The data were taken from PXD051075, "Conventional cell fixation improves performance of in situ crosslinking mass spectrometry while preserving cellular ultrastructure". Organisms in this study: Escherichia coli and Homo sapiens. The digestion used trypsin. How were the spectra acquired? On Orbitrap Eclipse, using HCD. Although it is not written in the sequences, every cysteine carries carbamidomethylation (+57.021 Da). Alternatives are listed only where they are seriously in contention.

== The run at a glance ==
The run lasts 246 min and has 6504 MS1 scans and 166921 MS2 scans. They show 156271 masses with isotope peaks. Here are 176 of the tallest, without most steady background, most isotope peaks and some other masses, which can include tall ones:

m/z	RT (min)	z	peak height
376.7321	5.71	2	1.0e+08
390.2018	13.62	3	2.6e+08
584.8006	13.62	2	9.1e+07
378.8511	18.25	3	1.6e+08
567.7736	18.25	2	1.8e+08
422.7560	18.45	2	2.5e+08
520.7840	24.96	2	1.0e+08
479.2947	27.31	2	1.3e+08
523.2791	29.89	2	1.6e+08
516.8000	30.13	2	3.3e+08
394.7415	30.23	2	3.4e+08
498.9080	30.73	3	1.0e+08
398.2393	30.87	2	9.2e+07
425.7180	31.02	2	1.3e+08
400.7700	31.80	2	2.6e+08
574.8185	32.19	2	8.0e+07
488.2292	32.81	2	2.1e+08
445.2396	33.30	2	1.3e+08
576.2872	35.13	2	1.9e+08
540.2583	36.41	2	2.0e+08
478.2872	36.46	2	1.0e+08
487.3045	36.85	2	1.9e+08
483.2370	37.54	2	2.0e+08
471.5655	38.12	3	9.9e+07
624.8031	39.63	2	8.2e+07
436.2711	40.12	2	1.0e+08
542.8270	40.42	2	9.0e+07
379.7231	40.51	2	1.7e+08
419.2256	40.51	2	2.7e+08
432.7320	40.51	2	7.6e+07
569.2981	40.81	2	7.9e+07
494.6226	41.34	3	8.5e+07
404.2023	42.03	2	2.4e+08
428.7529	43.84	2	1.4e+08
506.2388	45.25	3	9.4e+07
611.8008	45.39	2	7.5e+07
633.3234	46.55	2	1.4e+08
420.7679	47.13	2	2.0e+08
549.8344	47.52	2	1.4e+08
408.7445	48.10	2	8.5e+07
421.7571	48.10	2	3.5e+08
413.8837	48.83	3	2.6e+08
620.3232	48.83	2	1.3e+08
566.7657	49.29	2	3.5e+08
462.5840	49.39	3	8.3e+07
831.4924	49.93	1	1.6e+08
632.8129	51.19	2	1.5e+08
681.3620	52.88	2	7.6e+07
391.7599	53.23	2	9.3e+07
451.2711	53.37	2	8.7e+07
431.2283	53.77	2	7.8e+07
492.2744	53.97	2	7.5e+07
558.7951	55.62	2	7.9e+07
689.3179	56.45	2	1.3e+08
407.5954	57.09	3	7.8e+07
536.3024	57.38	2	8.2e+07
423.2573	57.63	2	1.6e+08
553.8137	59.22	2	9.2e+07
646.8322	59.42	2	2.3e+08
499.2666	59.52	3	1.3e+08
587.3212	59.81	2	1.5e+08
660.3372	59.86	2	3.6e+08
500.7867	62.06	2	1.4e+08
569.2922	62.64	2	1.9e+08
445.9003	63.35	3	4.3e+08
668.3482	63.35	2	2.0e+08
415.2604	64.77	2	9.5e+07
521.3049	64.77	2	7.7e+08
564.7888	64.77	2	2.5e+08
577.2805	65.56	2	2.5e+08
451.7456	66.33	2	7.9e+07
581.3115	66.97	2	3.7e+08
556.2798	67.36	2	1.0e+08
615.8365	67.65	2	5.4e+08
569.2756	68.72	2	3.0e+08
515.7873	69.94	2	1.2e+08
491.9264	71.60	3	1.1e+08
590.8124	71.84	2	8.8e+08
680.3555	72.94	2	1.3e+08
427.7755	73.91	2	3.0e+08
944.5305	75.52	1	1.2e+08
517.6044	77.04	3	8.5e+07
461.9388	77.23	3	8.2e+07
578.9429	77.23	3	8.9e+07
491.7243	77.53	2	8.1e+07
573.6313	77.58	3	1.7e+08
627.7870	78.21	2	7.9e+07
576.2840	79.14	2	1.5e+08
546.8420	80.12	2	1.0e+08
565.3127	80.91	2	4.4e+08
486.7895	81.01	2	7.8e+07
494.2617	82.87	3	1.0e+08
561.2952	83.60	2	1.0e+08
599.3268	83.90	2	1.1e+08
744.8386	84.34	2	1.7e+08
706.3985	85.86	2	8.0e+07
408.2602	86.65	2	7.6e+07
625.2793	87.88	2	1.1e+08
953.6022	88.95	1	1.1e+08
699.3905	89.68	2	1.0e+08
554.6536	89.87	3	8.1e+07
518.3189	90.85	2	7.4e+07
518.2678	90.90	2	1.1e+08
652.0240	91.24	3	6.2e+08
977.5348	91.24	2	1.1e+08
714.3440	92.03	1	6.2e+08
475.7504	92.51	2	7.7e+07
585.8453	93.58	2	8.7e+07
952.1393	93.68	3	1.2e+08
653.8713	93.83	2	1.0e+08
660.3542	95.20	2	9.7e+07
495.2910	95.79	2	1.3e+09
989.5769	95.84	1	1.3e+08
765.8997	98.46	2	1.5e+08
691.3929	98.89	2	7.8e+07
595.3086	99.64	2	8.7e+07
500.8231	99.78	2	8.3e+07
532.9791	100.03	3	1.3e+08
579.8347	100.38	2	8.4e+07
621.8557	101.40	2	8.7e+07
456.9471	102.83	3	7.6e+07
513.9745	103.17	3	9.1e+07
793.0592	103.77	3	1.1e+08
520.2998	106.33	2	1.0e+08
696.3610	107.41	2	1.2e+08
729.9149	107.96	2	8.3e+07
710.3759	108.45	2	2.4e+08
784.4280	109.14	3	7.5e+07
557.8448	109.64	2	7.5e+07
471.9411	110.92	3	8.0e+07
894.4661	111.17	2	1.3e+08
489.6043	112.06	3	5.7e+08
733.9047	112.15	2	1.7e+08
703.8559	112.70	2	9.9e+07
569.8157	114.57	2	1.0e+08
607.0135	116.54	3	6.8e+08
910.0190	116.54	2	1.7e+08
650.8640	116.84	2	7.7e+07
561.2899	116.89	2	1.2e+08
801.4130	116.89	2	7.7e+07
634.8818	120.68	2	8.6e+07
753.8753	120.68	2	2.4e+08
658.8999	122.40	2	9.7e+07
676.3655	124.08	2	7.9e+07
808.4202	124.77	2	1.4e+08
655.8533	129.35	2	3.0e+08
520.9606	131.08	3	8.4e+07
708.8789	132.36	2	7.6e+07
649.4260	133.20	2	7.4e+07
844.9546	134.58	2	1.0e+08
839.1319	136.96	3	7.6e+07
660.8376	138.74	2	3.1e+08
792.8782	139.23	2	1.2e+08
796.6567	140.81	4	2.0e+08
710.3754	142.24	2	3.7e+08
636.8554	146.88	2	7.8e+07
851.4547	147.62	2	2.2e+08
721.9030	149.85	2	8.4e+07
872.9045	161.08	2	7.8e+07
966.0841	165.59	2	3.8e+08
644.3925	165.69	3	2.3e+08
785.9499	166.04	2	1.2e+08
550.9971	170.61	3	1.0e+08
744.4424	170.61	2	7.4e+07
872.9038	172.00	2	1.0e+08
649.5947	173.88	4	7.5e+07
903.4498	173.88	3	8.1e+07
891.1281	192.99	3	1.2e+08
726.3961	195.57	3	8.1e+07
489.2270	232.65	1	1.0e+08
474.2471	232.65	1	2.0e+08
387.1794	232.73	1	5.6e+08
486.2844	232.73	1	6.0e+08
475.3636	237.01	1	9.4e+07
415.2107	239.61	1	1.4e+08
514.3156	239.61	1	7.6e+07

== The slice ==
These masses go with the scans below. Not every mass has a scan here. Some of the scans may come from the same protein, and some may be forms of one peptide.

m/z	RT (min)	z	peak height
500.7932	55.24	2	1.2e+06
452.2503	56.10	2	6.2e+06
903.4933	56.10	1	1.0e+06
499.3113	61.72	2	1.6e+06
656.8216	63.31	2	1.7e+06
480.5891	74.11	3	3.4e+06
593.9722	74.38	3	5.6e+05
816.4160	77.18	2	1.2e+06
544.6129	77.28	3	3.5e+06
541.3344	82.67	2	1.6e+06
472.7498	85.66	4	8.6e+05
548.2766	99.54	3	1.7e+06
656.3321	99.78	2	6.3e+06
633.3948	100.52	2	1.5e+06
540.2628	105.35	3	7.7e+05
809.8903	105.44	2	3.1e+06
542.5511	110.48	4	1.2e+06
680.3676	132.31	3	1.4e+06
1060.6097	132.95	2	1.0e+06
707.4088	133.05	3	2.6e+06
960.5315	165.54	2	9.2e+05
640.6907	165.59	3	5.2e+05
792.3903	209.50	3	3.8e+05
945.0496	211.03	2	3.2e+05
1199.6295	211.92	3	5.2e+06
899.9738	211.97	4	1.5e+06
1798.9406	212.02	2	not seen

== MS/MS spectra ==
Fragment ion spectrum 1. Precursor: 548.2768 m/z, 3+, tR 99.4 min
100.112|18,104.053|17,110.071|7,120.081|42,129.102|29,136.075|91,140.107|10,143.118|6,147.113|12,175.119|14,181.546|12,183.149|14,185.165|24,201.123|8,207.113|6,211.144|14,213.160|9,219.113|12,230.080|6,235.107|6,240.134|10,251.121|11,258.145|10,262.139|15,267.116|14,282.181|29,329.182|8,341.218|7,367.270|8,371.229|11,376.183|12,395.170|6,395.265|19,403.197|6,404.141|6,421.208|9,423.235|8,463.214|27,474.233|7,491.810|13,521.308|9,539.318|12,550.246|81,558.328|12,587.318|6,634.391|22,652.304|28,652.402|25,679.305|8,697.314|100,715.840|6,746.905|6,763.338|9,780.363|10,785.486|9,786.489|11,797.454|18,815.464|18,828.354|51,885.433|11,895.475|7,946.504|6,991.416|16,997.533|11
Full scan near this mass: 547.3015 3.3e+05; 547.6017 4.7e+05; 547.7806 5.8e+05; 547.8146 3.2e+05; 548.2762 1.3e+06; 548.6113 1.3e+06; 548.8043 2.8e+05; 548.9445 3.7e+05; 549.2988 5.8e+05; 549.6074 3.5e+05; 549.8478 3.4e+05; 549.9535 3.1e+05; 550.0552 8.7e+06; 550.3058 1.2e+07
Top hit: EKPLALYMFSSNDK
Certainty: very strong, 99%
Source protein: Aldehyde dehydrogenase, dimeric NADP-preferring (ALDH3A1, P30838)
Peak labels:
immonium M	104.053
immonium F	120.081
y(1)-H2O	129.102
immonium Y	136.075
y(1)	147.113
internal PL-CO	183.149
internal FS-CO	207.113
internal PL	211.144
internal FS	235.107
b(2)-H2O	240.134
b(2)	258.145
y(2)	262.139
y(5)-NH3^2+	267.116
internal PLA	282.181
y(3)	376.183
internal PLAL	395.265
internal SSND	404.141
y(4)	463.214
b(5)-H2O	521.308
b(5)	539.318
y(5)	550.246
internal PLALY	558.328
b(6)-H2O	634.391
b(6)	652.402
y(6)-H2O	679.305
y(6)	697.314
b(7)-H2O	797.454
b(7)	815.464
y(7)	828.354
b(8)	946.504
y(8)	991.416

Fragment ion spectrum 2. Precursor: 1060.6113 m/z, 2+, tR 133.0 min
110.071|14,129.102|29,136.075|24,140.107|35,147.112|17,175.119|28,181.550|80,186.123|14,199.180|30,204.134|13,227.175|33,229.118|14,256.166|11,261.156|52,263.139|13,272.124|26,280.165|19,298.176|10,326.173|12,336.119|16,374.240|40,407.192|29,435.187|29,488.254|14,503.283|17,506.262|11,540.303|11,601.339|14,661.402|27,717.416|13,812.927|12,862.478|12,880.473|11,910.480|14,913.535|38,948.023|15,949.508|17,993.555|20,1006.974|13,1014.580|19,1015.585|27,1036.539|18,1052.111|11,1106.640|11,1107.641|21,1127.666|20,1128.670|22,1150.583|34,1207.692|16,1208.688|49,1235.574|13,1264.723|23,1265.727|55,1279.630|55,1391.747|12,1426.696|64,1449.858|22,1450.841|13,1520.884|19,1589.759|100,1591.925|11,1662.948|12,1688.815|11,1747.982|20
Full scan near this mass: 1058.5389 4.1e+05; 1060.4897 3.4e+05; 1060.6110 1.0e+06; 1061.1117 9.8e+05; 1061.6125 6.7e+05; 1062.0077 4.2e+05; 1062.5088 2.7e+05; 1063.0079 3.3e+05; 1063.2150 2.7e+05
Top hit: IIMTAAAK(prop)HLTPVTLELGGK
Certainty: strong, 90%
Source protein: Aldehyde dehydrogenase, dimeric NADP-preferring (ALDH3A1, P30838)
Peak labels:
immonium H	110.071
y(1)-H2O	129.102
y(1)	147.112
y(2)-H2O	186.123
a(2)	199.180
y(2)	204.134
b(2)	227.175
y(3)	261.156
internal TPV-H2O	280.165
internal TPV	298.176
y(4)	374.240
y(5)	503.283
internal PVTLE	540.303
b(6)	601.339
y(7)	717.416
y(9)	913.535
b(9)	993.555
y(10)	1014.580
b(10)	1106.640
y(11)	1127.666
y(11) 13C	1128.670
b(11)	1207.692
y(12)	1264.723

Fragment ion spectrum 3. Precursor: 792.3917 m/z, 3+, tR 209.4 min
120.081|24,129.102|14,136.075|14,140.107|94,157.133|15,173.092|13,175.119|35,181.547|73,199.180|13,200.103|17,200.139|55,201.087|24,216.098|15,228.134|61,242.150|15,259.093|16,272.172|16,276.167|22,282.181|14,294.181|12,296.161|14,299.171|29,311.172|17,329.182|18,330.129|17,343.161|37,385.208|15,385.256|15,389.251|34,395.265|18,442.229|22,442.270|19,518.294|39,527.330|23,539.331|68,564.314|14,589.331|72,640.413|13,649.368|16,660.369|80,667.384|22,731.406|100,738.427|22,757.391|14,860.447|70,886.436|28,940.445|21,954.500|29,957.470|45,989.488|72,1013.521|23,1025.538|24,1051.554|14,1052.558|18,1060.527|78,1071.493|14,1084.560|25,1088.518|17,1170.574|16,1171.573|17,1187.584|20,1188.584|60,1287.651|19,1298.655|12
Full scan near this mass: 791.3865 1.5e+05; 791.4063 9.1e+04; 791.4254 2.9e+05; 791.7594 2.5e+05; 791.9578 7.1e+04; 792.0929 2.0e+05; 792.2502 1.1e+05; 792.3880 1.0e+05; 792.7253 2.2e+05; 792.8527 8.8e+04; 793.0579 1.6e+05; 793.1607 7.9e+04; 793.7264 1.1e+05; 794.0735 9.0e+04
Top hit: NLDVMK(prop)EAMVQAEEAAAEITR
Certainty: strong, 90%
Source protein: Nucleolar protein 56 (NOP56, O00567)
Peak labels:
internal EA-CO	173.092
y(1)	175.119
internal QA	200.103
a(2)	200.139
internal EA	201.087
b(2)	228.134
internal EE	259.093
y(2)	276.167
internal VQA	299.171
internal AEE	330.129
b(3)	343.161
internal K(prop)EA	385.208
y(3)	389.251
b(4)	442.229
y(4)	518.294
y(5)	589.331
y(6)	660.369
y(7)	731.406
b(6)	757.391
y(8)	860.447
b(7)	886.436
b(8)-NH3	940.445
b(8)	957.470
y(9)	989.488
y(10)	1060.527
b(9)-NH3	1071.493
b(9)	1088.518
b(10)	1187.584
y(11)	1188.584
y(12)	1287.651

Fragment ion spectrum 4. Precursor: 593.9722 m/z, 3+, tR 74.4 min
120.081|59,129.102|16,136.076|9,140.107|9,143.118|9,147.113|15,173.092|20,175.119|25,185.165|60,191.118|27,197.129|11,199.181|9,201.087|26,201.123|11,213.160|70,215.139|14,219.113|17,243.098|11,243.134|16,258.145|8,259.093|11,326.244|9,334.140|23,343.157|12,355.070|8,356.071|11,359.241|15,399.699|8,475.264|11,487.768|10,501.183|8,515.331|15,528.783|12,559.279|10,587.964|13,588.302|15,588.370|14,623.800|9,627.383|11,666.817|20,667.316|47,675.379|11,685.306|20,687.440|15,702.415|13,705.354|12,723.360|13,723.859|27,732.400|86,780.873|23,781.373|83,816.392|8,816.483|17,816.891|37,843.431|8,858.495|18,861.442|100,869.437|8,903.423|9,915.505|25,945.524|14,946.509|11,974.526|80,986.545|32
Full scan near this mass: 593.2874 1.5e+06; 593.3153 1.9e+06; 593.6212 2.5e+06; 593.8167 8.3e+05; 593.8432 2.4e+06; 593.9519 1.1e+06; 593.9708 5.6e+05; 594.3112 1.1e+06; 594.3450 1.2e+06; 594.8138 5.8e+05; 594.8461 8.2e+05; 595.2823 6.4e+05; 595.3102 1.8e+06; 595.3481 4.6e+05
Top hit: ERFDHILYTGSTGVGK
Certainty: strong, 90%
Source protein: Aldehyde dehydrogenase, dimeric NADP-preferring (ALDH3A1, P30838)
Peak labels:
immonium F	120.081
y(1)-H2O	129.102
immonium Y	136.076
y(1)	147.113
b(5)^2+	343.157
b(6)^2+	399.699
precursor-H2O^3+	587.964
b(9)^2+	588.302
b(5)	685.306
y(9)	869.437
Probably co-isolated: VLIEGSINSVR, 2+, precursor 593.84. Ions: y(1) 175.119, b(2) 213.160, b(3) 326.244, y(4) 475.264, y(6) 675.379, y(7) 732.400, y(8) 861.442, y(9) 974.526

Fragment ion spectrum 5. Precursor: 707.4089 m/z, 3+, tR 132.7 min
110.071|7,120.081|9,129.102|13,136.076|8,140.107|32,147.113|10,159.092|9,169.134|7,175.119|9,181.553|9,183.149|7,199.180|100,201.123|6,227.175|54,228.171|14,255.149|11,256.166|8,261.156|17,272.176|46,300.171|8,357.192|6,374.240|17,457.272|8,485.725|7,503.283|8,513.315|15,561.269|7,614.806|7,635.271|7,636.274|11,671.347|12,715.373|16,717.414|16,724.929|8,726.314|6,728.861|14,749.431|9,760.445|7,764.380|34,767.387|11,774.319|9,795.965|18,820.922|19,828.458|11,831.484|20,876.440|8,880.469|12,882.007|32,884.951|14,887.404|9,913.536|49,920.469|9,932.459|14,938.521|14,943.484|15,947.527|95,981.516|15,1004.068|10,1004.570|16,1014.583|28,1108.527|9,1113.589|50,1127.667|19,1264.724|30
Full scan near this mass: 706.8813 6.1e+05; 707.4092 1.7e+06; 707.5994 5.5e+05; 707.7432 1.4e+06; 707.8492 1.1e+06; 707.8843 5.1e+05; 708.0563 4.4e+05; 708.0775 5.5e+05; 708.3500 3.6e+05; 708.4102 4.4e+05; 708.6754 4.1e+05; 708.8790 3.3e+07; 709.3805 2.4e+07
The same neutral mass as scan 2, at another charge and at about the same time. The peaks in common include that scan's y(3), y(4), y(5), y(7), y(9), y(10), y(11) and y(12).
Top hit: IIMTAAAK(prop)HLTPVTLELGGK
Certainty: strong, 90%
Source protein: Aldehyde dehydrogenase, dimeric NADP-preferring (ALDH3A1, P30838)
Peak labels:
immonium H	110.071
y(1)-H2O	129.102
y(1)	147.113
a(2)	199.180
internal VT	201.123
b(2)	227.175
internal AK(prop)-CO	228.171
internal AK(prop)	256.166
y(3)	261.156
y(6)-NH3^2+	300.171
y(4)	374.240
y(9)^2+	457.272
y(5)	503.283
y(7)	717.414
y(13)^2+	724.929
y(14)^2+	760.445
y(15)^2+	795.965
y(16)^2+	831.484
y(17)^2+	882.007
y(9)	913.536
y(18)-H2O^2+	938.521
y(18)^2+	947.527
y(19)^2+	1004.068
y(19)^2+ 13C	1004.570
y(10)	1014.583
y(11)	1127.667
y(12)	1264.724

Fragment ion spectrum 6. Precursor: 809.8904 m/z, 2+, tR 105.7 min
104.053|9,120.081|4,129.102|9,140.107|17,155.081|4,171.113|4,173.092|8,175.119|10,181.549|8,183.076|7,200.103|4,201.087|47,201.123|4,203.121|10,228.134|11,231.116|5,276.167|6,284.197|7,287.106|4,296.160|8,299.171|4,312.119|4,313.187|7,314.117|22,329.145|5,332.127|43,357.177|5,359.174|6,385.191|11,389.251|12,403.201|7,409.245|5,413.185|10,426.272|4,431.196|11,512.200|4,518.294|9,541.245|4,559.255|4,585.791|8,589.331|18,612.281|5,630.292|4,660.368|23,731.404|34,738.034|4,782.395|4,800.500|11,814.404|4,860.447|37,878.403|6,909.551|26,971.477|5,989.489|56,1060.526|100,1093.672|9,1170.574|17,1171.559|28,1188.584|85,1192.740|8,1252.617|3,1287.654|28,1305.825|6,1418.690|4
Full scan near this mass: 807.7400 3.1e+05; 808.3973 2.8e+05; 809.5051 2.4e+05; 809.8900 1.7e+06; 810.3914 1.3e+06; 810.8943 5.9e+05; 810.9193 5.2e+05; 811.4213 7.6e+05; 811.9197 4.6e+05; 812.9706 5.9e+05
Against scan 3, this peptide measures about 756.39 Da lighter. The peaks in common include scan 3's y(5), y(6), y(7), y(8), y(9), y(10), y(11) and y(12). Moved by the same mass: that scan's b(8) to 201.087 (b(2) here), b(9) to 332.127 (b(3) here), b(10) to 431.196 (b(4) here).
Top hit: EAMVQAEEAAAEITR
Certainty: very strong, 99%
Source protein: Nucleolar protein 56 (NOP56, O00567)
Peak labels:
immonium M	104.053
a(2)	173.092
y(1)	175.119
b(2)-H2O	183.076
internal QA	200.103
b(2)	201.087
internal MV-CO	203.121
internal VQ	228.134
internal MV	231.116
y(2)	276.167
internal VQA	299.171
b(3)-H2O	314.117
internal QAE	329.145
b(3)	332.127
internal MVQ	359.174
y(3)	389.251
a(4)	403.201
b(4)-H2O	413.185
b(4)	431.196
y(4)	518.294
b(5)-H2O	541.245
b(5)	559.255
y(11)-H2O^2+	585.791
y(5)	589.331
b(6)-H2O	612.281
b(6)	630.292
y(6)	660.368
y(7)	731.404
y(8)	860.447
y(9)-H2O	971.477
y(9)	989.489
y(10)	1060.526
y(11)-H2O	1170.574
y(11)-NH3	1171.559
y(11)	1188.584
y(12)	1287.654
y(13)	1418.690

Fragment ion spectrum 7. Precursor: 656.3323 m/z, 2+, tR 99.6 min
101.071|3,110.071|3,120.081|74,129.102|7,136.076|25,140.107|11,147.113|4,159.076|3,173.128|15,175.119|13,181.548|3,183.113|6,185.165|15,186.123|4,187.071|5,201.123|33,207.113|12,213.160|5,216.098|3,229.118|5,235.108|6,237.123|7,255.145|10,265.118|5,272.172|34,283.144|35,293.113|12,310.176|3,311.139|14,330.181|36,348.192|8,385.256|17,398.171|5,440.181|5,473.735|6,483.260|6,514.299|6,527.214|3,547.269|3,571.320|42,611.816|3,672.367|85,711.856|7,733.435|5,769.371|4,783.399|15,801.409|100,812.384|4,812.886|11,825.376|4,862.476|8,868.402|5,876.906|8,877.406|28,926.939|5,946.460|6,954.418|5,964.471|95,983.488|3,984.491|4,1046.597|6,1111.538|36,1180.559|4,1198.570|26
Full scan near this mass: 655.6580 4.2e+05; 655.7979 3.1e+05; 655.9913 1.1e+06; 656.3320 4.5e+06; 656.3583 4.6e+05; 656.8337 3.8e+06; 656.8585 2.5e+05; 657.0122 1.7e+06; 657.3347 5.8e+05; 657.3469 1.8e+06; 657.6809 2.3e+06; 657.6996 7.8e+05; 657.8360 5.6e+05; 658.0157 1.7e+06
Top hit: LSFYETGEIPR
Certainty: very strong, 99%
Source protein: Nucleolar protein 56 (NOP56, O00567)
Peak labels:
immonium F	120.081
immonium Y	136.076
internal TG	159.076
a(2)	173.128
y(1)	175.119
b(2)-H2O	183.113
internal GE	187.071
b(2)	201.123
internal SF-CO	207.113
internal SF	235.108
y(2)-NH3	255.145
internal YE-CO	265.118
y(2)	272.172
internal FY-CO	283.144
internal YE	293.113
internal FY	311.139
b(3)-H2O	330.181
b(3)	348.192
y(3)	385.256
internal SFY	398.171
internal FYE	440.181
y(8)-H2O^2+	473.735
y(4)	514.299
internal SFYE	527.214
y(9)-H2O^2+	547.269
y(5)	571.320
y(6)	672.367
y(7)-H2O	783.399
y(7)	801.409
y(8)-H2O	946.460
y(8)	964.471
y(9)	1111.538
y(10)-H2O	1180.559
y(10)	1198.570

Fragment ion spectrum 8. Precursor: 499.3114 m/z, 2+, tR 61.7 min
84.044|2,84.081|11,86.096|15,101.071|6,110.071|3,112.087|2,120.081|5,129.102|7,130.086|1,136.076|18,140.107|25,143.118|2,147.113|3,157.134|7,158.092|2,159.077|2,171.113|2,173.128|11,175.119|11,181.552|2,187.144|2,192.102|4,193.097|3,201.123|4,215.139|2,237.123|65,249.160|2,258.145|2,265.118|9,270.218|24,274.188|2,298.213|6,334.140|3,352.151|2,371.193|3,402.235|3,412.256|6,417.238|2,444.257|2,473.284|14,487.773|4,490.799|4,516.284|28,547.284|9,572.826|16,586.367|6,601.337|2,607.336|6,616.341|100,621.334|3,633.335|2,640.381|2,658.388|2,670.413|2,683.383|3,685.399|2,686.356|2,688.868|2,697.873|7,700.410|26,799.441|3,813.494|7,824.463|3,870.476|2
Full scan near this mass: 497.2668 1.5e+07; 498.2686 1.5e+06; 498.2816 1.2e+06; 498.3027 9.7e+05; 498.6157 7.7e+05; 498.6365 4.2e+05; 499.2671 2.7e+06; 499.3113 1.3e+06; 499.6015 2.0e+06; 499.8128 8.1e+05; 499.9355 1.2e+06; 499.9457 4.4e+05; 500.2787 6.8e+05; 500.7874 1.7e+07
Top hit: VLAQLQAVR
Certainty: weak, 50%
Competing matches: other, weak, 50%
Source protein: Spectrin beta chain, non-erythrocytic 5 (SPTBN5, Q9NRC6), if the peptide is right
Peak labels:
immonium Q-NH3	84.044
immonium L/I	86.096
immonium Q	101.071
immonium R-NH3	112.087
y(1)-NH3	158.092
y(1)	175.119
y(2)	274.188
b(4)	412.256
y(4)	473.284
precursor-NH3^2+	490.799
y(5)	586.367

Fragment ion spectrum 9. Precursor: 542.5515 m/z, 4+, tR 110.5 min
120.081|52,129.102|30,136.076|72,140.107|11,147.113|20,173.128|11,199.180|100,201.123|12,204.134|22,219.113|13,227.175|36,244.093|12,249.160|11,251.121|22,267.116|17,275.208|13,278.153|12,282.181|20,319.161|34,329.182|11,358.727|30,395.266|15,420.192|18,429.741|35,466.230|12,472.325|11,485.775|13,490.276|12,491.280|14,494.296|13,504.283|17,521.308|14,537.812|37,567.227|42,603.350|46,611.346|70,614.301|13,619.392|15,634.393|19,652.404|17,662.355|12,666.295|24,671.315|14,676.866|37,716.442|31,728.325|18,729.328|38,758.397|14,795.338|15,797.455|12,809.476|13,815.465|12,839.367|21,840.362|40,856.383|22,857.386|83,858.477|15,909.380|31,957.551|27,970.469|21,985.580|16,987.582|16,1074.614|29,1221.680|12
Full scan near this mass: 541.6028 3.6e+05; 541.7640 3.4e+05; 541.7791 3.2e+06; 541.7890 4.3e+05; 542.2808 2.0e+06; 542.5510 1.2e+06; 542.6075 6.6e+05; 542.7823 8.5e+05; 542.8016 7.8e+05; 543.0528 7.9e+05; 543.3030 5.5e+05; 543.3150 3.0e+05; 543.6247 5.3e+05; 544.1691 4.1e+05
Top hit: EKPLALYMFSSNDK(prop)VIKK
Certainty: very weak, 35%
Competing matches: other, moderate, 65%
Source protein: Aldehyde dehydrogenase, dimeric NADP-preferring (ALDH3A1, P30838), if the peptide is right
Peak labels:
immonium F	120.081
y(1)-H2O	129.102
immonium Y	136.076
y(1)	147.113
y(2)	275.208
internal PLA	282.181
internal PLAL	395.266
y(8)^2+	494.296
b(5)-H2O	521.308
y(9)^2+	537.812
y(10)^2+	611.346
b(6)-H2O	634.393
b(6)	652.404
y(11)^2+	676.866
y(12)^2+	758.397
b(7)-H2O	797.455
b(7)	815.465
y(8)	987.582
y(9)	1074.614
y(10)	1221.680

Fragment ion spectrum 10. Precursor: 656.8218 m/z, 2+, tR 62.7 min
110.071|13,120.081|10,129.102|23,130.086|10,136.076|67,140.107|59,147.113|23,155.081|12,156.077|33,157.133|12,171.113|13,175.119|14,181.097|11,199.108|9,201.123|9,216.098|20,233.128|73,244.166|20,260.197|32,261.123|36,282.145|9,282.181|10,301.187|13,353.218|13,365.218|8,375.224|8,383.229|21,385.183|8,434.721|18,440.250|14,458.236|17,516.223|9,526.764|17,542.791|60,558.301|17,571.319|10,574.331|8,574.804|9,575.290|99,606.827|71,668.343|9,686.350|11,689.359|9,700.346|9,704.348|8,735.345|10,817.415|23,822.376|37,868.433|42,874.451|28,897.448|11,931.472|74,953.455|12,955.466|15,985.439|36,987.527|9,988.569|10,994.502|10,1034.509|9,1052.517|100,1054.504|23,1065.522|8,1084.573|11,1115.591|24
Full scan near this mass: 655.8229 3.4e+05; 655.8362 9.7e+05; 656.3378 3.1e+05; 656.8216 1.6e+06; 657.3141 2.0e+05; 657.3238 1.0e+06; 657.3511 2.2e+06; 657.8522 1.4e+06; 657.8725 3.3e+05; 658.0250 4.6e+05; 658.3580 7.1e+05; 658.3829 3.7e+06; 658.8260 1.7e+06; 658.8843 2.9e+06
Top hit: YPPSPAK(prop)MTQH
Certainty: strong, 90%
Source protein: Aldehyde dehydrogenase, dimeric NADP-preferring (ALDH3A1, P30838)
Peak labels:
immonium H	110.071
immonium Y	136.076
y(1)	156.077
a(2)	233.128
b(2)	261.123
internal PPS	282.145
internal PAK(prop)	353.218
y(3)	385.183
y(7)^2+	434.721
internal SPAK(prop)	440.250
y(4)	516.223
y(9)^2+	526.764
y(10)^2+	575.290
internal PSPAK(prop)M	668.343
y(5)	700.346
y(7)	868.433
y(8)	955.466
y(9)-H2O	1034.509
y(9)	1052.517

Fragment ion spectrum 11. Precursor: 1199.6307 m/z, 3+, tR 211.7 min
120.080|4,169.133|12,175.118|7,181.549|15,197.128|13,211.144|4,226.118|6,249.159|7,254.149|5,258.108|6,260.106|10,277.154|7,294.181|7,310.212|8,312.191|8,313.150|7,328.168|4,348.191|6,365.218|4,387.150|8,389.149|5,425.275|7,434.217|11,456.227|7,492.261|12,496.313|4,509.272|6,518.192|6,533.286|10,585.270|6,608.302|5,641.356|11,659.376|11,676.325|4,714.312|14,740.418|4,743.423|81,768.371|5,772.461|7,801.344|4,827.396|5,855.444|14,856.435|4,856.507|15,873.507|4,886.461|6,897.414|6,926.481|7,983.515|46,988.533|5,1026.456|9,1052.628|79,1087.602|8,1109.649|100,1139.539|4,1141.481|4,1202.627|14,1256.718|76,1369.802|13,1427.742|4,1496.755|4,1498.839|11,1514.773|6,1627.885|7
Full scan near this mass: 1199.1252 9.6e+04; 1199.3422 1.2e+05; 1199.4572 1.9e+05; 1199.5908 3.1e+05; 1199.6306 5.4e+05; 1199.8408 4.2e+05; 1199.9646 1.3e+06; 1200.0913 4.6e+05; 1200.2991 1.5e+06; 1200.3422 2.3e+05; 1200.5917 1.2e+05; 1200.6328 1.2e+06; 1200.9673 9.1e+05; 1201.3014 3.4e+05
Top hit: YIAPTILTDVDPQSPVMQEEIFGPVLPIVCVR
Certainty: very strong, 99%
Source protein: Aldehyde dehydrogenase, dimeric NADP-preferring (ALDH3A1, P30838)
Peak labels:
immonium F	120.080
internal PV-CO	169.133
y(1)	175.118
internal PV	197.128
internal LP	211.144
internal PQ	226.118
a(2)	249.159
internal GPV	254.149
internal QE	258.108
internal MQ	260.106
b(2)	277.154
internal PTI-H2O	294.181
internal PVL	310.212
internal PTI	312.191
internal PQS	313.150
internal PVM	328.168
b(3)	348.191
internal QEE	387.150
internal MQE	389.149
internal PTIL	425.275
y(3)	434.217
internal PVMQ	456.227
internal PQSPV	509.272
internal MQEE	518.192
y(4)	533.286
internal PVMQE	585.270
b(6)	659.376
internal PVMQEE	714.312
y(6)	743.423
b(7)	772.461
y(7)	856.507
b(8)	873.507
b(9)	988.533
y(9)	1052.628
b(10)	1087.602
y(10)	1109.649
b(11)	1202.627
y(11)	1256.718
y(12)	1369.802
b(13)	1427.742
b(14)-H2O	1496.755
y(13)	1498.839
b(14)	1514.773
y(14)	1627.885

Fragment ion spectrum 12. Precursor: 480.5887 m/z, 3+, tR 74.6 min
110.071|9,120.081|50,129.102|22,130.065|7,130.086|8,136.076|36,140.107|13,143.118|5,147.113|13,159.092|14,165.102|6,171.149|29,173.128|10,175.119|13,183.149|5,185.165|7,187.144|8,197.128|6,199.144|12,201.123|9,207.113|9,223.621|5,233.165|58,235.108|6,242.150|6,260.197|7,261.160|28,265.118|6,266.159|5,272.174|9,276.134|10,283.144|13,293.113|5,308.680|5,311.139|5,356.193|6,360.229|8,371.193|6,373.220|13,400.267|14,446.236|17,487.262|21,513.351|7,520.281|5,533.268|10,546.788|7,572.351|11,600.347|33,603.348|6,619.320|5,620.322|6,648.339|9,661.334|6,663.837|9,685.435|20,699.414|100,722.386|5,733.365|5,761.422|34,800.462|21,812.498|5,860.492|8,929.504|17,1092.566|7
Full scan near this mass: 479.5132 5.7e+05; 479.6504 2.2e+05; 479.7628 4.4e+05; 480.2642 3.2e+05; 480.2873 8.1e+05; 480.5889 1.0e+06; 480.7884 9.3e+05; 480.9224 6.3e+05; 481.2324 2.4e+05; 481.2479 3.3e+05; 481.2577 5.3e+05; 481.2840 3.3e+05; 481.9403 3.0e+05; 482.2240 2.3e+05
Compared with scan 7, the neutral mass is about 128.09 Da heavier. Recurring here: that scan's b(2). Shifted by that mass: that scan's y(2) to 400.267 (y(3) here), y(3) to 513.351 (y(4) here), y(5) to 699.414 (y(6) here), y(6) to 800.462 (y(7) here), y(7) to 929.504 (y(8) here).
Top hit: LSFYETGEIPRK
Certainty: very strong, 99%
Source protein: Nucleolar protein 56 (NOP56, O00567)
Peak labels:
immonium F	120.081
y(1)-H2O	129.102
y(1)-NH3	130.086
immonium Y	136.076
y(1)	147.113
a(2)	173.128
b(2)	201.123
y(3)	400.267
y(4)	513.351
y(9)^2+	546.788
y(10)^2+	620.322
y(11)^2+	663.837
y(6)	699.414
y(7)	800.462
y(8)	929.504
y(9)	1092.566

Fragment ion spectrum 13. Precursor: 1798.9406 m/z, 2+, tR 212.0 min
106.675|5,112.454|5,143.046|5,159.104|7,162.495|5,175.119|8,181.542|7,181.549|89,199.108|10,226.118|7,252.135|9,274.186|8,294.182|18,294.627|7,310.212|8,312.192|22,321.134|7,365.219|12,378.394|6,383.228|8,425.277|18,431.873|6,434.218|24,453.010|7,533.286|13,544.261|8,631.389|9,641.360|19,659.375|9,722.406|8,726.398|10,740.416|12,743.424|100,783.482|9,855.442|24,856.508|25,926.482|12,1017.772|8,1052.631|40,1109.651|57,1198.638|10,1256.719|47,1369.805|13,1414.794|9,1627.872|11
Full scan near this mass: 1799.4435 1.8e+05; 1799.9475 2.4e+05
Same neutral mass as scan 11, at another charge and at about the same time. Shared peaks include scan 11's y(3), y(4), y(6), y(7), y(9), y(10), y(11) and y(12).
Top hit: YIAPTILTDVDPQSPVMQEEIFGPVLPIVCVR
Certainty: strong, 90%
Source protein: Aldehyde dehydrogenase, dimeric NADP-preferring (ALDH3A1, P30838)
Peak labels:
y(1)	175.119
internal PT	199.108
internal PQ	226.118
y(2)	274.186
internal PTI-H2O	294.182
internal PVL	310.212
internal PTI	312.192
internal IAPT	383.228
internal PTIL	425.277
y(3)	434.218
y(4)	533.286
b(6)-H2O	641.360
b(6)	659.375
y(6)-NH3	726.398
y(6)	743.424
y(7)	856.508
y(9)	1052.631
y(10)	1109.651
y(11)	1256.719
y(12)	1369.805

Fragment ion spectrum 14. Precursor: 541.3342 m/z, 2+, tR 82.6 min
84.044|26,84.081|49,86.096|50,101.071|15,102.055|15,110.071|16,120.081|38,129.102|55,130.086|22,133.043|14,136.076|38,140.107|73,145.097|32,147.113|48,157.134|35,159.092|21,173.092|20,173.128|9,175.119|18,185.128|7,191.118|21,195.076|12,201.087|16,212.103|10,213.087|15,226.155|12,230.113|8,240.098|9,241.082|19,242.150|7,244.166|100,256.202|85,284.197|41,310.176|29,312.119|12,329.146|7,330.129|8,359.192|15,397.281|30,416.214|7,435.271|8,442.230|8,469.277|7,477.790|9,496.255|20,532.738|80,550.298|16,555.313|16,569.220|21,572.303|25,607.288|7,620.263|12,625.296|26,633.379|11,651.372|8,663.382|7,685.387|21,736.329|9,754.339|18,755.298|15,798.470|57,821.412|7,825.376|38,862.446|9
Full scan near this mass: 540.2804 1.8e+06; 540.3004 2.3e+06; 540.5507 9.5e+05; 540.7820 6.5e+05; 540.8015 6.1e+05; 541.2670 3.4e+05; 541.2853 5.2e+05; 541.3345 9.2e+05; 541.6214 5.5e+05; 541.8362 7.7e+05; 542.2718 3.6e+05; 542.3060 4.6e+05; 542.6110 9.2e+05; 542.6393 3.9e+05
Top hit: K(prop)VLLGVGDPK
Certainty: strong, 90%
Source protein: Nucleolar protein 56 (NOP56, O00567)
Peak labels:
immonium K-NH3	84.081
immonium L/I	86.096
y(1)-H2O	129.102
y(1)-NH3	130.086
y(1)	147.113
a(1)	157.134
y(2)-H2O	226.155
y(2)	244.166
a(2)	256.202
b(2)	284.197
internal GVGD	329.146
y(3)	359.192
b(3)	397.281
y(4)	416.214
y(6)	572.303
y(7)	685.387
y(8)	798.470

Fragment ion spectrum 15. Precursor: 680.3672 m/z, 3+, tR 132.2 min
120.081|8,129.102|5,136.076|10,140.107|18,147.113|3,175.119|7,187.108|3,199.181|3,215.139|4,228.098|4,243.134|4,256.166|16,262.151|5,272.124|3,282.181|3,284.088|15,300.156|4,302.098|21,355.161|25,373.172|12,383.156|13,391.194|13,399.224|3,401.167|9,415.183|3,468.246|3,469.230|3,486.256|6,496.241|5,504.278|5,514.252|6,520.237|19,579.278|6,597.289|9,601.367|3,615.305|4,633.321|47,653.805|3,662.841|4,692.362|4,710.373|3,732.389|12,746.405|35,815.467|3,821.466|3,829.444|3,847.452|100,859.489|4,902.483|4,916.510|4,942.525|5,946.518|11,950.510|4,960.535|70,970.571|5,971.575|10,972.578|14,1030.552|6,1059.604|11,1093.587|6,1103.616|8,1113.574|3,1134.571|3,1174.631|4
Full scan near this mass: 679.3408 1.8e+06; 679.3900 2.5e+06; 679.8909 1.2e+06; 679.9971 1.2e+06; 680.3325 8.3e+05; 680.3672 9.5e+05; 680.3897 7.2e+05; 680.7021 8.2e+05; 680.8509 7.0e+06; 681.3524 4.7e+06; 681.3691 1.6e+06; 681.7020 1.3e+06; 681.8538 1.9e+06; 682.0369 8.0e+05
Top hit: EKPLALYMFSSNDKVIK(prop)
Certainty: very weak, 25%
Competing matches: EKPLALYMFSSNDK(prop)VIK, very weak, 10%; other, moderate, 65%
The peaks do not settle the modification site.
Source protein: Aldehyde dehydrogenase, dimeric NADP-preferring (ALDH3A1, P30838), if the peptide is right
Peak labels, assuming the first:
immonium F	120.081
immonium Y	136.076
b(7)-H2O^2+	399.224
b(7)	815.467
y(7)	859.489
b(8)	946.518
b(9)	1093.587

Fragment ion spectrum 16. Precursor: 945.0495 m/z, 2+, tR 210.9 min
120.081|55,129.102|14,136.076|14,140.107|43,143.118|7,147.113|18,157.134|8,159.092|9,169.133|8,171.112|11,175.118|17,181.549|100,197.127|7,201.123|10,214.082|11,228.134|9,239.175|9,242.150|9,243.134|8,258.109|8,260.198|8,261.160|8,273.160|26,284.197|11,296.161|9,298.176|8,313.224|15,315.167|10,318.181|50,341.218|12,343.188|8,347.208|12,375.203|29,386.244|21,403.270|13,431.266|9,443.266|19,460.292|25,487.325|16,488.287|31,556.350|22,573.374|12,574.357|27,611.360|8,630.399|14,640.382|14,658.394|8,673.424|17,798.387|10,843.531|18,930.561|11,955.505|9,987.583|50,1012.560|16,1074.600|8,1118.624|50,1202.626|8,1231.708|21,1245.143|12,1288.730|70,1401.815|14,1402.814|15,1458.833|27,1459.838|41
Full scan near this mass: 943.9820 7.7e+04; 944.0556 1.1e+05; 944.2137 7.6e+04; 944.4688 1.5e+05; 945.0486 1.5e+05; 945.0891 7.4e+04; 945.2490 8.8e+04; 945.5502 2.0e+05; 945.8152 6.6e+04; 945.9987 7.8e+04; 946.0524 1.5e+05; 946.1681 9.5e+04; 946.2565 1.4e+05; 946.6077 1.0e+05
Top hit: IGFLGLGLMGSGIVSNLLK
Certainty: very strong, 99%
Source protein: Cytokine-like nuclear factor N-PAC (GLYR1, Q49A26)
Peak labels:
immonium F	120.081
y(1)-H2O	129.102
a(2)	143.118
y(1)	147.113
b(2)	171.112
internal NL	228.134
y(2)	260.198
internal FL	261.160
internal LGL	284.197
internal SNL	315.167
b(3)	318.181
internal NLL	341.218
internal GFLG	375.203
a(4)	403.270
b(4)	431.266
a(5)	460.292
y(4)	487.325
b(5)	488.287
y(5)-H2O	556.350
y(5)	574.357
a(7)	630.399
b(7)-H2O	640.382
b(7)	658.394
y(6)	673.424
y(8)	843.531
y(9)	930.561
y(10)	987.583
y(11)	1118.624
y(12)	1231.708
y(13)	1288.730
y(14)	1401.815
y(14) 13C	1402.814
y(15)	1458.833
y(15) 13C	1459.838

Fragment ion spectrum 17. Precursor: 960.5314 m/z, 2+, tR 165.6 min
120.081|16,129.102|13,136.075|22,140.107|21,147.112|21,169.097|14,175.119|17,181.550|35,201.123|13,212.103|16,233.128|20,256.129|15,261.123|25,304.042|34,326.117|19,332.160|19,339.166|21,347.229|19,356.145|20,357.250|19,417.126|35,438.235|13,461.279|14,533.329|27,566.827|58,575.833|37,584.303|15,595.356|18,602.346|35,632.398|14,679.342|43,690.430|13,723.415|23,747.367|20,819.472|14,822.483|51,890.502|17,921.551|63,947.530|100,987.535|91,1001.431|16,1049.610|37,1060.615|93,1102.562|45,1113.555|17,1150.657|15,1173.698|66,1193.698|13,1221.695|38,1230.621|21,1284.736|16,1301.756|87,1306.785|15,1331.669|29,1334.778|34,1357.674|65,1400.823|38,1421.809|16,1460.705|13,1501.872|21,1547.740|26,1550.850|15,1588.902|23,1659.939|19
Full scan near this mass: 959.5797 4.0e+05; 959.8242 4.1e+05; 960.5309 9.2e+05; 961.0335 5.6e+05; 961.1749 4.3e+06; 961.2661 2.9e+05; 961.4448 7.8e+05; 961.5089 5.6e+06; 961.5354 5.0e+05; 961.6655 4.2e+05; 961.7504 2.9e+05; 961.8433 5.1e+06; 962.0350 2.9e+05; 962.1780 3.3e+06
Top hit: YPASTVQILGAEK(prop)ALFR
Certainty: strong, 90%
Source protein: Nucleolar protein 56 (NOP56, O00567)
Peak labels:
immonium F	120.081
immonium Y	136.075
y(1)	175.119
a(2)	233.128
internal PAS	256.129
b(2)	261.123
b(3)	332.160
internal PASTVQ	584.303
y(5)	690.430
b(7)	747.367
y(6)	819.472
y(7)	890.502
y(8)	947.530
y(9)	1060.615
y(10)	1173.698
y(11)-NH3	1284.736
y(11)	1301.756
y(12)	1400.823
y(13)	1501.872
y(14)	1588.902
y(15)	1659.939

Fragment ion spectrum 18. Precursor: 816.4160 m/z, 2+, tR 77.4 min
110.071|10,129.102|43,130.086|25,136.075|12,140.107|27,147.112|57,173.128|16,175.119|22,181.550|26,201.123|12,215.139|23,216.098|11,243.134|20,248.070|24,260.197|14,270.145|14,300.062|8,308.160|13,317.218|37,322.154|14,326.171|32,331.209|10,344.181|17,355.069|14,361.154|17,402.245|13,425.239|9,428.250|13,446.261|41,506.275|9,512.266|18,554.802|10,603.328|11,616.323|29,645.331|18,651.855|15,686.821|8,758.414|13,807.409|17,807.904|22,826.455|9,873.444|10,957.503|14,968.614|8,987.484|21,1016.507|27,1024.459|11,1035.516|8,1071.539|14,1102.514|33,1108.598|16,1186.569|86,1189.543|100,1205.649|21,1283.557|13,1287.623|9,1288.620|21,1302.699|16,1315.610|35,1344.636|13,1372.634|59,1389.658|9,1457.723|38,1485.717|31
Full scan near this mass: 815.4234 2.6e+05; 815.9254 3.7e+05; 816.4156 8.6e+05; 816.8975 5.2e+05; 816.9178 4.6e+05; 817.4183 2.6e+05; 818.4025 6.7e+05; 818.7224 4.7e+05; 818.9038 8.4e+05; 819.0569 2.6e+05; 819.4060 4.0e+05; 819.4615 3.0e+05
Top hit: SCLVRPLMNDEGLK
Certainty: very strong, 99%
Source protein: Aldehyde dehydrogenase, dimeric NADP-preferring (ALDH3A1, P30838)
Peak labels:
y(1)-H2O	129.102
y(1)-NH3	130.086
y(1)	147.112
b(2)	248.070
y(2)	260.197
y(3)	317.218
b(3)	361.154
y(4)-H2O	428.250
y(4)	446.261
b(5)	616.323
b(12)^2+	686.821
precursor-H2O^2+	807.409
precursor-NH3^2+	807.904
b(7)	826.455
b(8)	957.503
y(9)	1016.507
b(9)	1071.539
b(10)	1186.569
a(11)	1287.623
b(11)	1315.610
a(12)	1344.636
b(12)	1372.634
a(13)	1457.723
b(13)	1485.717

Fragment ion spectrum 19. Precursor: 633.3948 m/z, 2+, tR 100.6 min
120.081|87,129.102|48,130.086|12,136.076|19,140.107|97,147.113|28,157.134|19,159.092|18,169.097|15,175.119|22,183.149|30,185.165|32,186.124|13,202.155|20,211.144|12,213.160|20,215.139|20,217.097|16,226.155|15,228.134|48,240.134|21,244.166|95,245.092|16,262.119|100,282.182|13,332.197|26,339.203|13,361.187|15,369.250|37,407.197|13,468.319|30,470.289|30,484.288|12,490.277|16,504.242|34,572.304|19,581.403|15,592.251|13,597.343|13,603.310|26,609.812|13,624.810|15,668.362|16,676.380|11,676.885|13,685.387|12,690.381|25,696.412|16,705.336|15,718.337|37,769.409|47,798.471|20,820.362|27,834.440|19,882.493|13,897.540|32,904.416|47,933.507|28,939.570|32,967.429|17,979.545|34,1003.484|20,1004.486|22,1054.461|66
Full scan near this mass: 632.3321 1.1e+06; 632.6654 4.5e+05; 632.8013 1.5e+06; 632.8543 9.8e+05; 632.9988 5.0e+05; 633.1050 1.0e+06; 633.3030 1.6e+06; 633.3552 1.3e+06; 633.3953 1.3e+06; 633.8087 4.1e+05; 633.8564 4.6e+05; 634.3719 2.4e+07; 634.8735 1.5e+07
Against scan 14, the neutral mass is about 184.12 Da heavier. Recurring here: scan 14's y(1), y(2), y(6), y(7) and y(8). Shifted by that mass: scan 14's b(2) to 468.319 (b(3) here), b(3) to 581.403 (b(4) here).
Top hit: K(prop)K(prop)VLLGVGDPK
Certainty: strong, 90%
Source protein: Nucleolar protein 56 (NOP56, O00567)
Peak labels:
y(1)-H2O	129.102
y(1)-NH3	130.086
y(1)	147.113
a(1)	157.134
y(2)-H2O	226.155
y(2)	244.166
b(2)	369.250
b(3)	468.319
y(6)	572.304
b(4)	581.403
y(7)-NH3	668.362
y(7)	685.387
y(8)	798.471
y(9)	897.540

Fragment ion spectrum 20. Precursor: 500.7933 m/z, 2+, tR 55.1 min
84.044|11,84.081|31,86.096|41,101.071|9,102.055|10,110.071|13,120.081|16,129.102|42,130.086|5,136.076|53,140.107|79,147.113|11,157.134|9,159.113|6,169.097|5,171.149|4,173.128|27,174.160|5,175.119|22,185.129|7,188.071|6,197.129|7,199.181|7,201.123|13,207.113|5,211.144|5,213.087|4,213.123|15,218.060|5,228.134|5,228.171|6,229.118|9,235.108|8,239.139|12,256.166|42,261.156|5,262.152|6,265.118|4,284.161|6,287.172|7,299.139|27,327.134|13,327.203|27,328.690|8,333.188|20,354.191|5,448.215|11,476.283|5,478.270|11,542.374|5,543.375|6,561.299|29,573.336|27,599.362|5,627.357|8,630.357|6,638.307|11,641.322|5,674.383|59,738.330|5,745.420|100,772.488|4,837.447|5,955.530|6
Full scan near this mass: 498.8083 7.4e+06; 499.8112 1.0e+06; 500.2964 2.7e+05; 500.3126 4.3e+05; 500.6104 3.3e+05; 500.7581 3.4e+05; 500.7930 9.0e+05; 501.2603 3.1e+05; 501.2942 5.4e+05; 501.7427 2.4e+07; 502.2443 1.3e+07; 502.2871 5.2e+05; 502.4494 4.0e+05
Top hit: AK(prop)AILDASR
Certainty: strong, 90%
Source protein: Nucleolar protein 56 (NOP56, O00567)
Peak labels:
immonium L/I	86.096
y(1)	175.119
a(2)	228.171
b(2)-NH3	239.139
b(2)	256.166
y(2)	262.152
b(3)	327.203
y(6)-H2O^2+	328.690
y(3)	333.188
y(4)	448.215
y(5)	561.299
y(6)	674.383
y(7)	745.420

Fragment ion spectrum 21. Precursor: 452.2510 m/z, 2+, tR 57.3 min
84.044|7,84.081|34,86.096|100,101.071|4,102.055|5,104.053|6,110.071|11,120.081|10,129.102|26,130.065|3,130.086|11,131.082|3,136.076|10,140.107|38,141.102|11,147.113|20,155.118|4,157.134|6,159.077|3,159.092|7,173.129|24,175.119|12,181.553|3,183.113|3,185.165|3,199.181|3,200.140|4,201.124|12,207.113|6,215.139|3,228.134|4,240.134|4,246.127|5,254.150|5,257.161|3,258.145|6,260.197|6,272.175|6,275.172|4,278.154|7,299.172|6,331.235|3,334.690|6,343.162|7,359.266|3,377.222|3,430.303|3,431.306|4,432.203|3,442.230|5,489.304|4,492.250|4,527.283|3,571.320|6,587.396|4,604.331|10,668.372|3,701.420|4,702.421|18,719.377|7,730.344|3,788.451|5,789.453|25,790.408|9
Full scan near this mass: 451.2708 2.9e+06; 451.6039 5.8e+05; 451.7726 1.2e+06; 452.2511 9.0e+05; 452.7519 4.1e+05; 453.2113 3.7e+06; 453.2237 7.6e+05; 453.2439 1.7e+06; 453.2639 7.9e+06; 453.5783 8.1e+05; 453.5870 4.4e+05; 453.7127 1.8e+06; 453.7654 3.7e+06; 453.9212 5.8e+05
Top hit: IWDTLQK
Certainty: strong, 85%
Competing matches: other, very weak, 15%
Source protein: Leucine-rich PPR motif-containing protein, mitochondrial (LRPPRC, P42704)
Peak labels:
immonium Q-NH3	84.044
immonium K-NH3	84.081
immonium L/I	86.096
immonium Q	101.071
y(1)-H2O	129.102
y(1)-NH3	130.086
y(1)	147.113
immonium W	159.092
y(2)-H2O	257.161
y(2)-NH3	258.145
a(2)	272.175
y(2)	275.172
y(4)	489.304
y(5)	604.331
y(6)	790.408

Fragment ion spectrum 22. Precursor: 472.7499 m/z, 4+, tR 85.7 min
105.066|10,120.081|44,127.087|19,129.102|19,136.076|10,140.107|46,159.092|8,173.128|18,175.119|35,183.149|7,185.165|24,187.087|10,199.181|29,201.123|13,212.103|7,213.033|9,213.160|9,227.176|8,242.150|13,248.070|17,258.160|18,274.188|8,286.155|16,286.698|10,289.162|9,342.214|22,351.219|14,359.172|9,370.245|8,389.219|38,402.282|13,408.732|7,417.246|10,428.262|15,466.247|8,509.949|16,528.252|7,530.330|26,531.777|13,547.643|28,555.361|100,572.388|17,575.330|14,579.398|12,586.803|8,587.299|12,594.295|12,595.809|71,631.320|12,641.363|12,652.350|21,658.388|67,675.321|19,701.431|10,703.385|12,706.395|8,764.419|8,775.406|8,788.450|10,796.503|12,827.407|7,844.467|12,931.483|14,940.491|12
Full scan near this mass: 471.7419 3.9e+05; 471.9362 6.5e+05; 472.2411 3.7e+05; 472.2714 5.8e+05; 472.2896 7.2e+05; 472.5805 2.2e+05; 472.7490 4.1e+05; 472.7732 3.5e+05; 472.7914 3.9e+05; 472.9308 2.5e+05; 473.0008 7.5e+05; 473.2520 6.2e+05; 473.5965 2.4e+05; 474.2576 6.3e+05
Top hit: SCLVRPLMN(deam)DEGLKVR
Certainty: very strong, 99%
Source protein: Aldehyde dehydrogenase, dimeric NADP-preferring (ALDH3A1, P30838)
Peak labels:
y(1)	175.119
b(2)	248.070
y(2)	274.188
y(5)^2+	286.698
y(6)-H2O^2+	342.214
y(6)^2+	351.219
y(3)	402.282
y(7)^2+	408.732
y(8)^2+	466.247
y(13)^3+	509.949
b(9)-NH3^2+	528.252
y(14)^3+	547.643
y(5)-NH3	555.361
y(5)	572.388
y(6)	701.431
y(13)^2+	764.419
y(8)	931.483

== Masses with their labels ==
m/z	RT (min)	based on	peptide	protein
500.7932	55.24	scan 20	AK(prop)AILDASR	NOP56
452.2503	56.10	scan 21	IWDTLQK	LRPPRC
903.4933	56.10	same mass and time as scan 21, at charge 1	IWDTLQK	LRPPRC
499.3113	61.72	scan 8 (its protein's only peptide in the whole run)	VLAQLQAVR (uncertain)	SPTBN5, if the peptide is right (rests on one peptide)
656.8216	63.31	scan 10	YPPSPAK(prop)MTQH	ALDH3A1
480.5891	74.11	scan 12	LSFYETGEIPRK	NOP56
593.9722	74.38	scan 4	ERFDHILYTGSTGVGK	ALDH3A1
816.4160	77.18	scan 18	SCLVRPLMNDEGLK	ALDH3A1
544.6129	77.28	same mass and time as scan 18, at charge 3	SCLVRPLMNDEGLK	ALDH3A1
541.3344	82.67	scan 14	K(prop)VLLGVGDPK	NOP56
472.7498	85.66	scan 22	SCLVRPLMN(deam)DEGLKVR	ALDH3A1
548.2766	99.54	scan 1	EKPLALYMFSSNDK	ALDH3A1
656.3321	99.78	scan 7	LSFYETGEIPR	NOP56
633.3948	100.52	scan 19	K(prop)K(prop)VLLGVGDPK	NOP56
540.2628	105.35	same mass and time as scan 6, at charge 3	EAMVQAEEAAAEITR	NOP56
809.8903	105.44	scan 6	EAMVQAEEAAAEITR	NOP56
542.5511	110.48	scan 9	EKPLALYMFSSNDK(prop)VIKK (only a guess)	ALDH3A1, if the peptide is right
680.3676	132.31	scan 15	EKPLALYMFSSNDKVIK(prop) (only a guess)	ALDH3A1, if the peptide is right
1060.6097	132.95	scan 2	IIMTAAAK(prop)HLTPVTLELGGK	ALDH3A1
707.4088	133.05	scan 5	IIMTAAAK(prop)HLTPVTLELGGK	ALDH3A1
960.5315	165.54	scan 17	YPASTVQILGAEK(prop)ALFR	NOP56
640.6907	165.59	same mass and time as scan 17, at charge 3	YPASTVQILGAEK(prop)ALFR	NOP56
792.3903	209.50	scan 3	NLDVMK(prop)EAMVQAEEAAAEITR	NOP56
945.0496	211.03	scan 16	IGFLGLGLMGSGIVSNLLK	GLYR1
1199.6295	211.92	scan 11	YIAPTILTDVDPQSPVMQEEIFGPVLPIVCVR	ALDH3A1
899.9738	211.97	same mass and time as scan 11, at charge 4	YIAPTILTDVDPQSPVMQEEIFGPVLPIVCVR	ALDH3A1
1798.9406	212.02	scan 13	YIAPTILTDVDPQSPVMQEEIFGPVLPIVCVR	ALDH3A1

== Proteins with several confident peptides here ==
- Scans 1, 2, 4, 5, 10, 11, 13, 18 and 22: 7 peptides of Aldehyde dehydrogenase, dimeric NADP-preferring (ALDH3A1, P30838). These scans cover residues 179-214, 315-346, 359-372 and 427-453 of its 453 residues. Scans 9 and 15 may belong here too.
- Scans 3, 6, 7, 12, 14, 17, 19 and 20: 8 peptides of Nucleolar protein 56 (NOP56, O00567). These scans cover residues 89-99, 241-249, 321-337 and 405-437 of its 594 residues.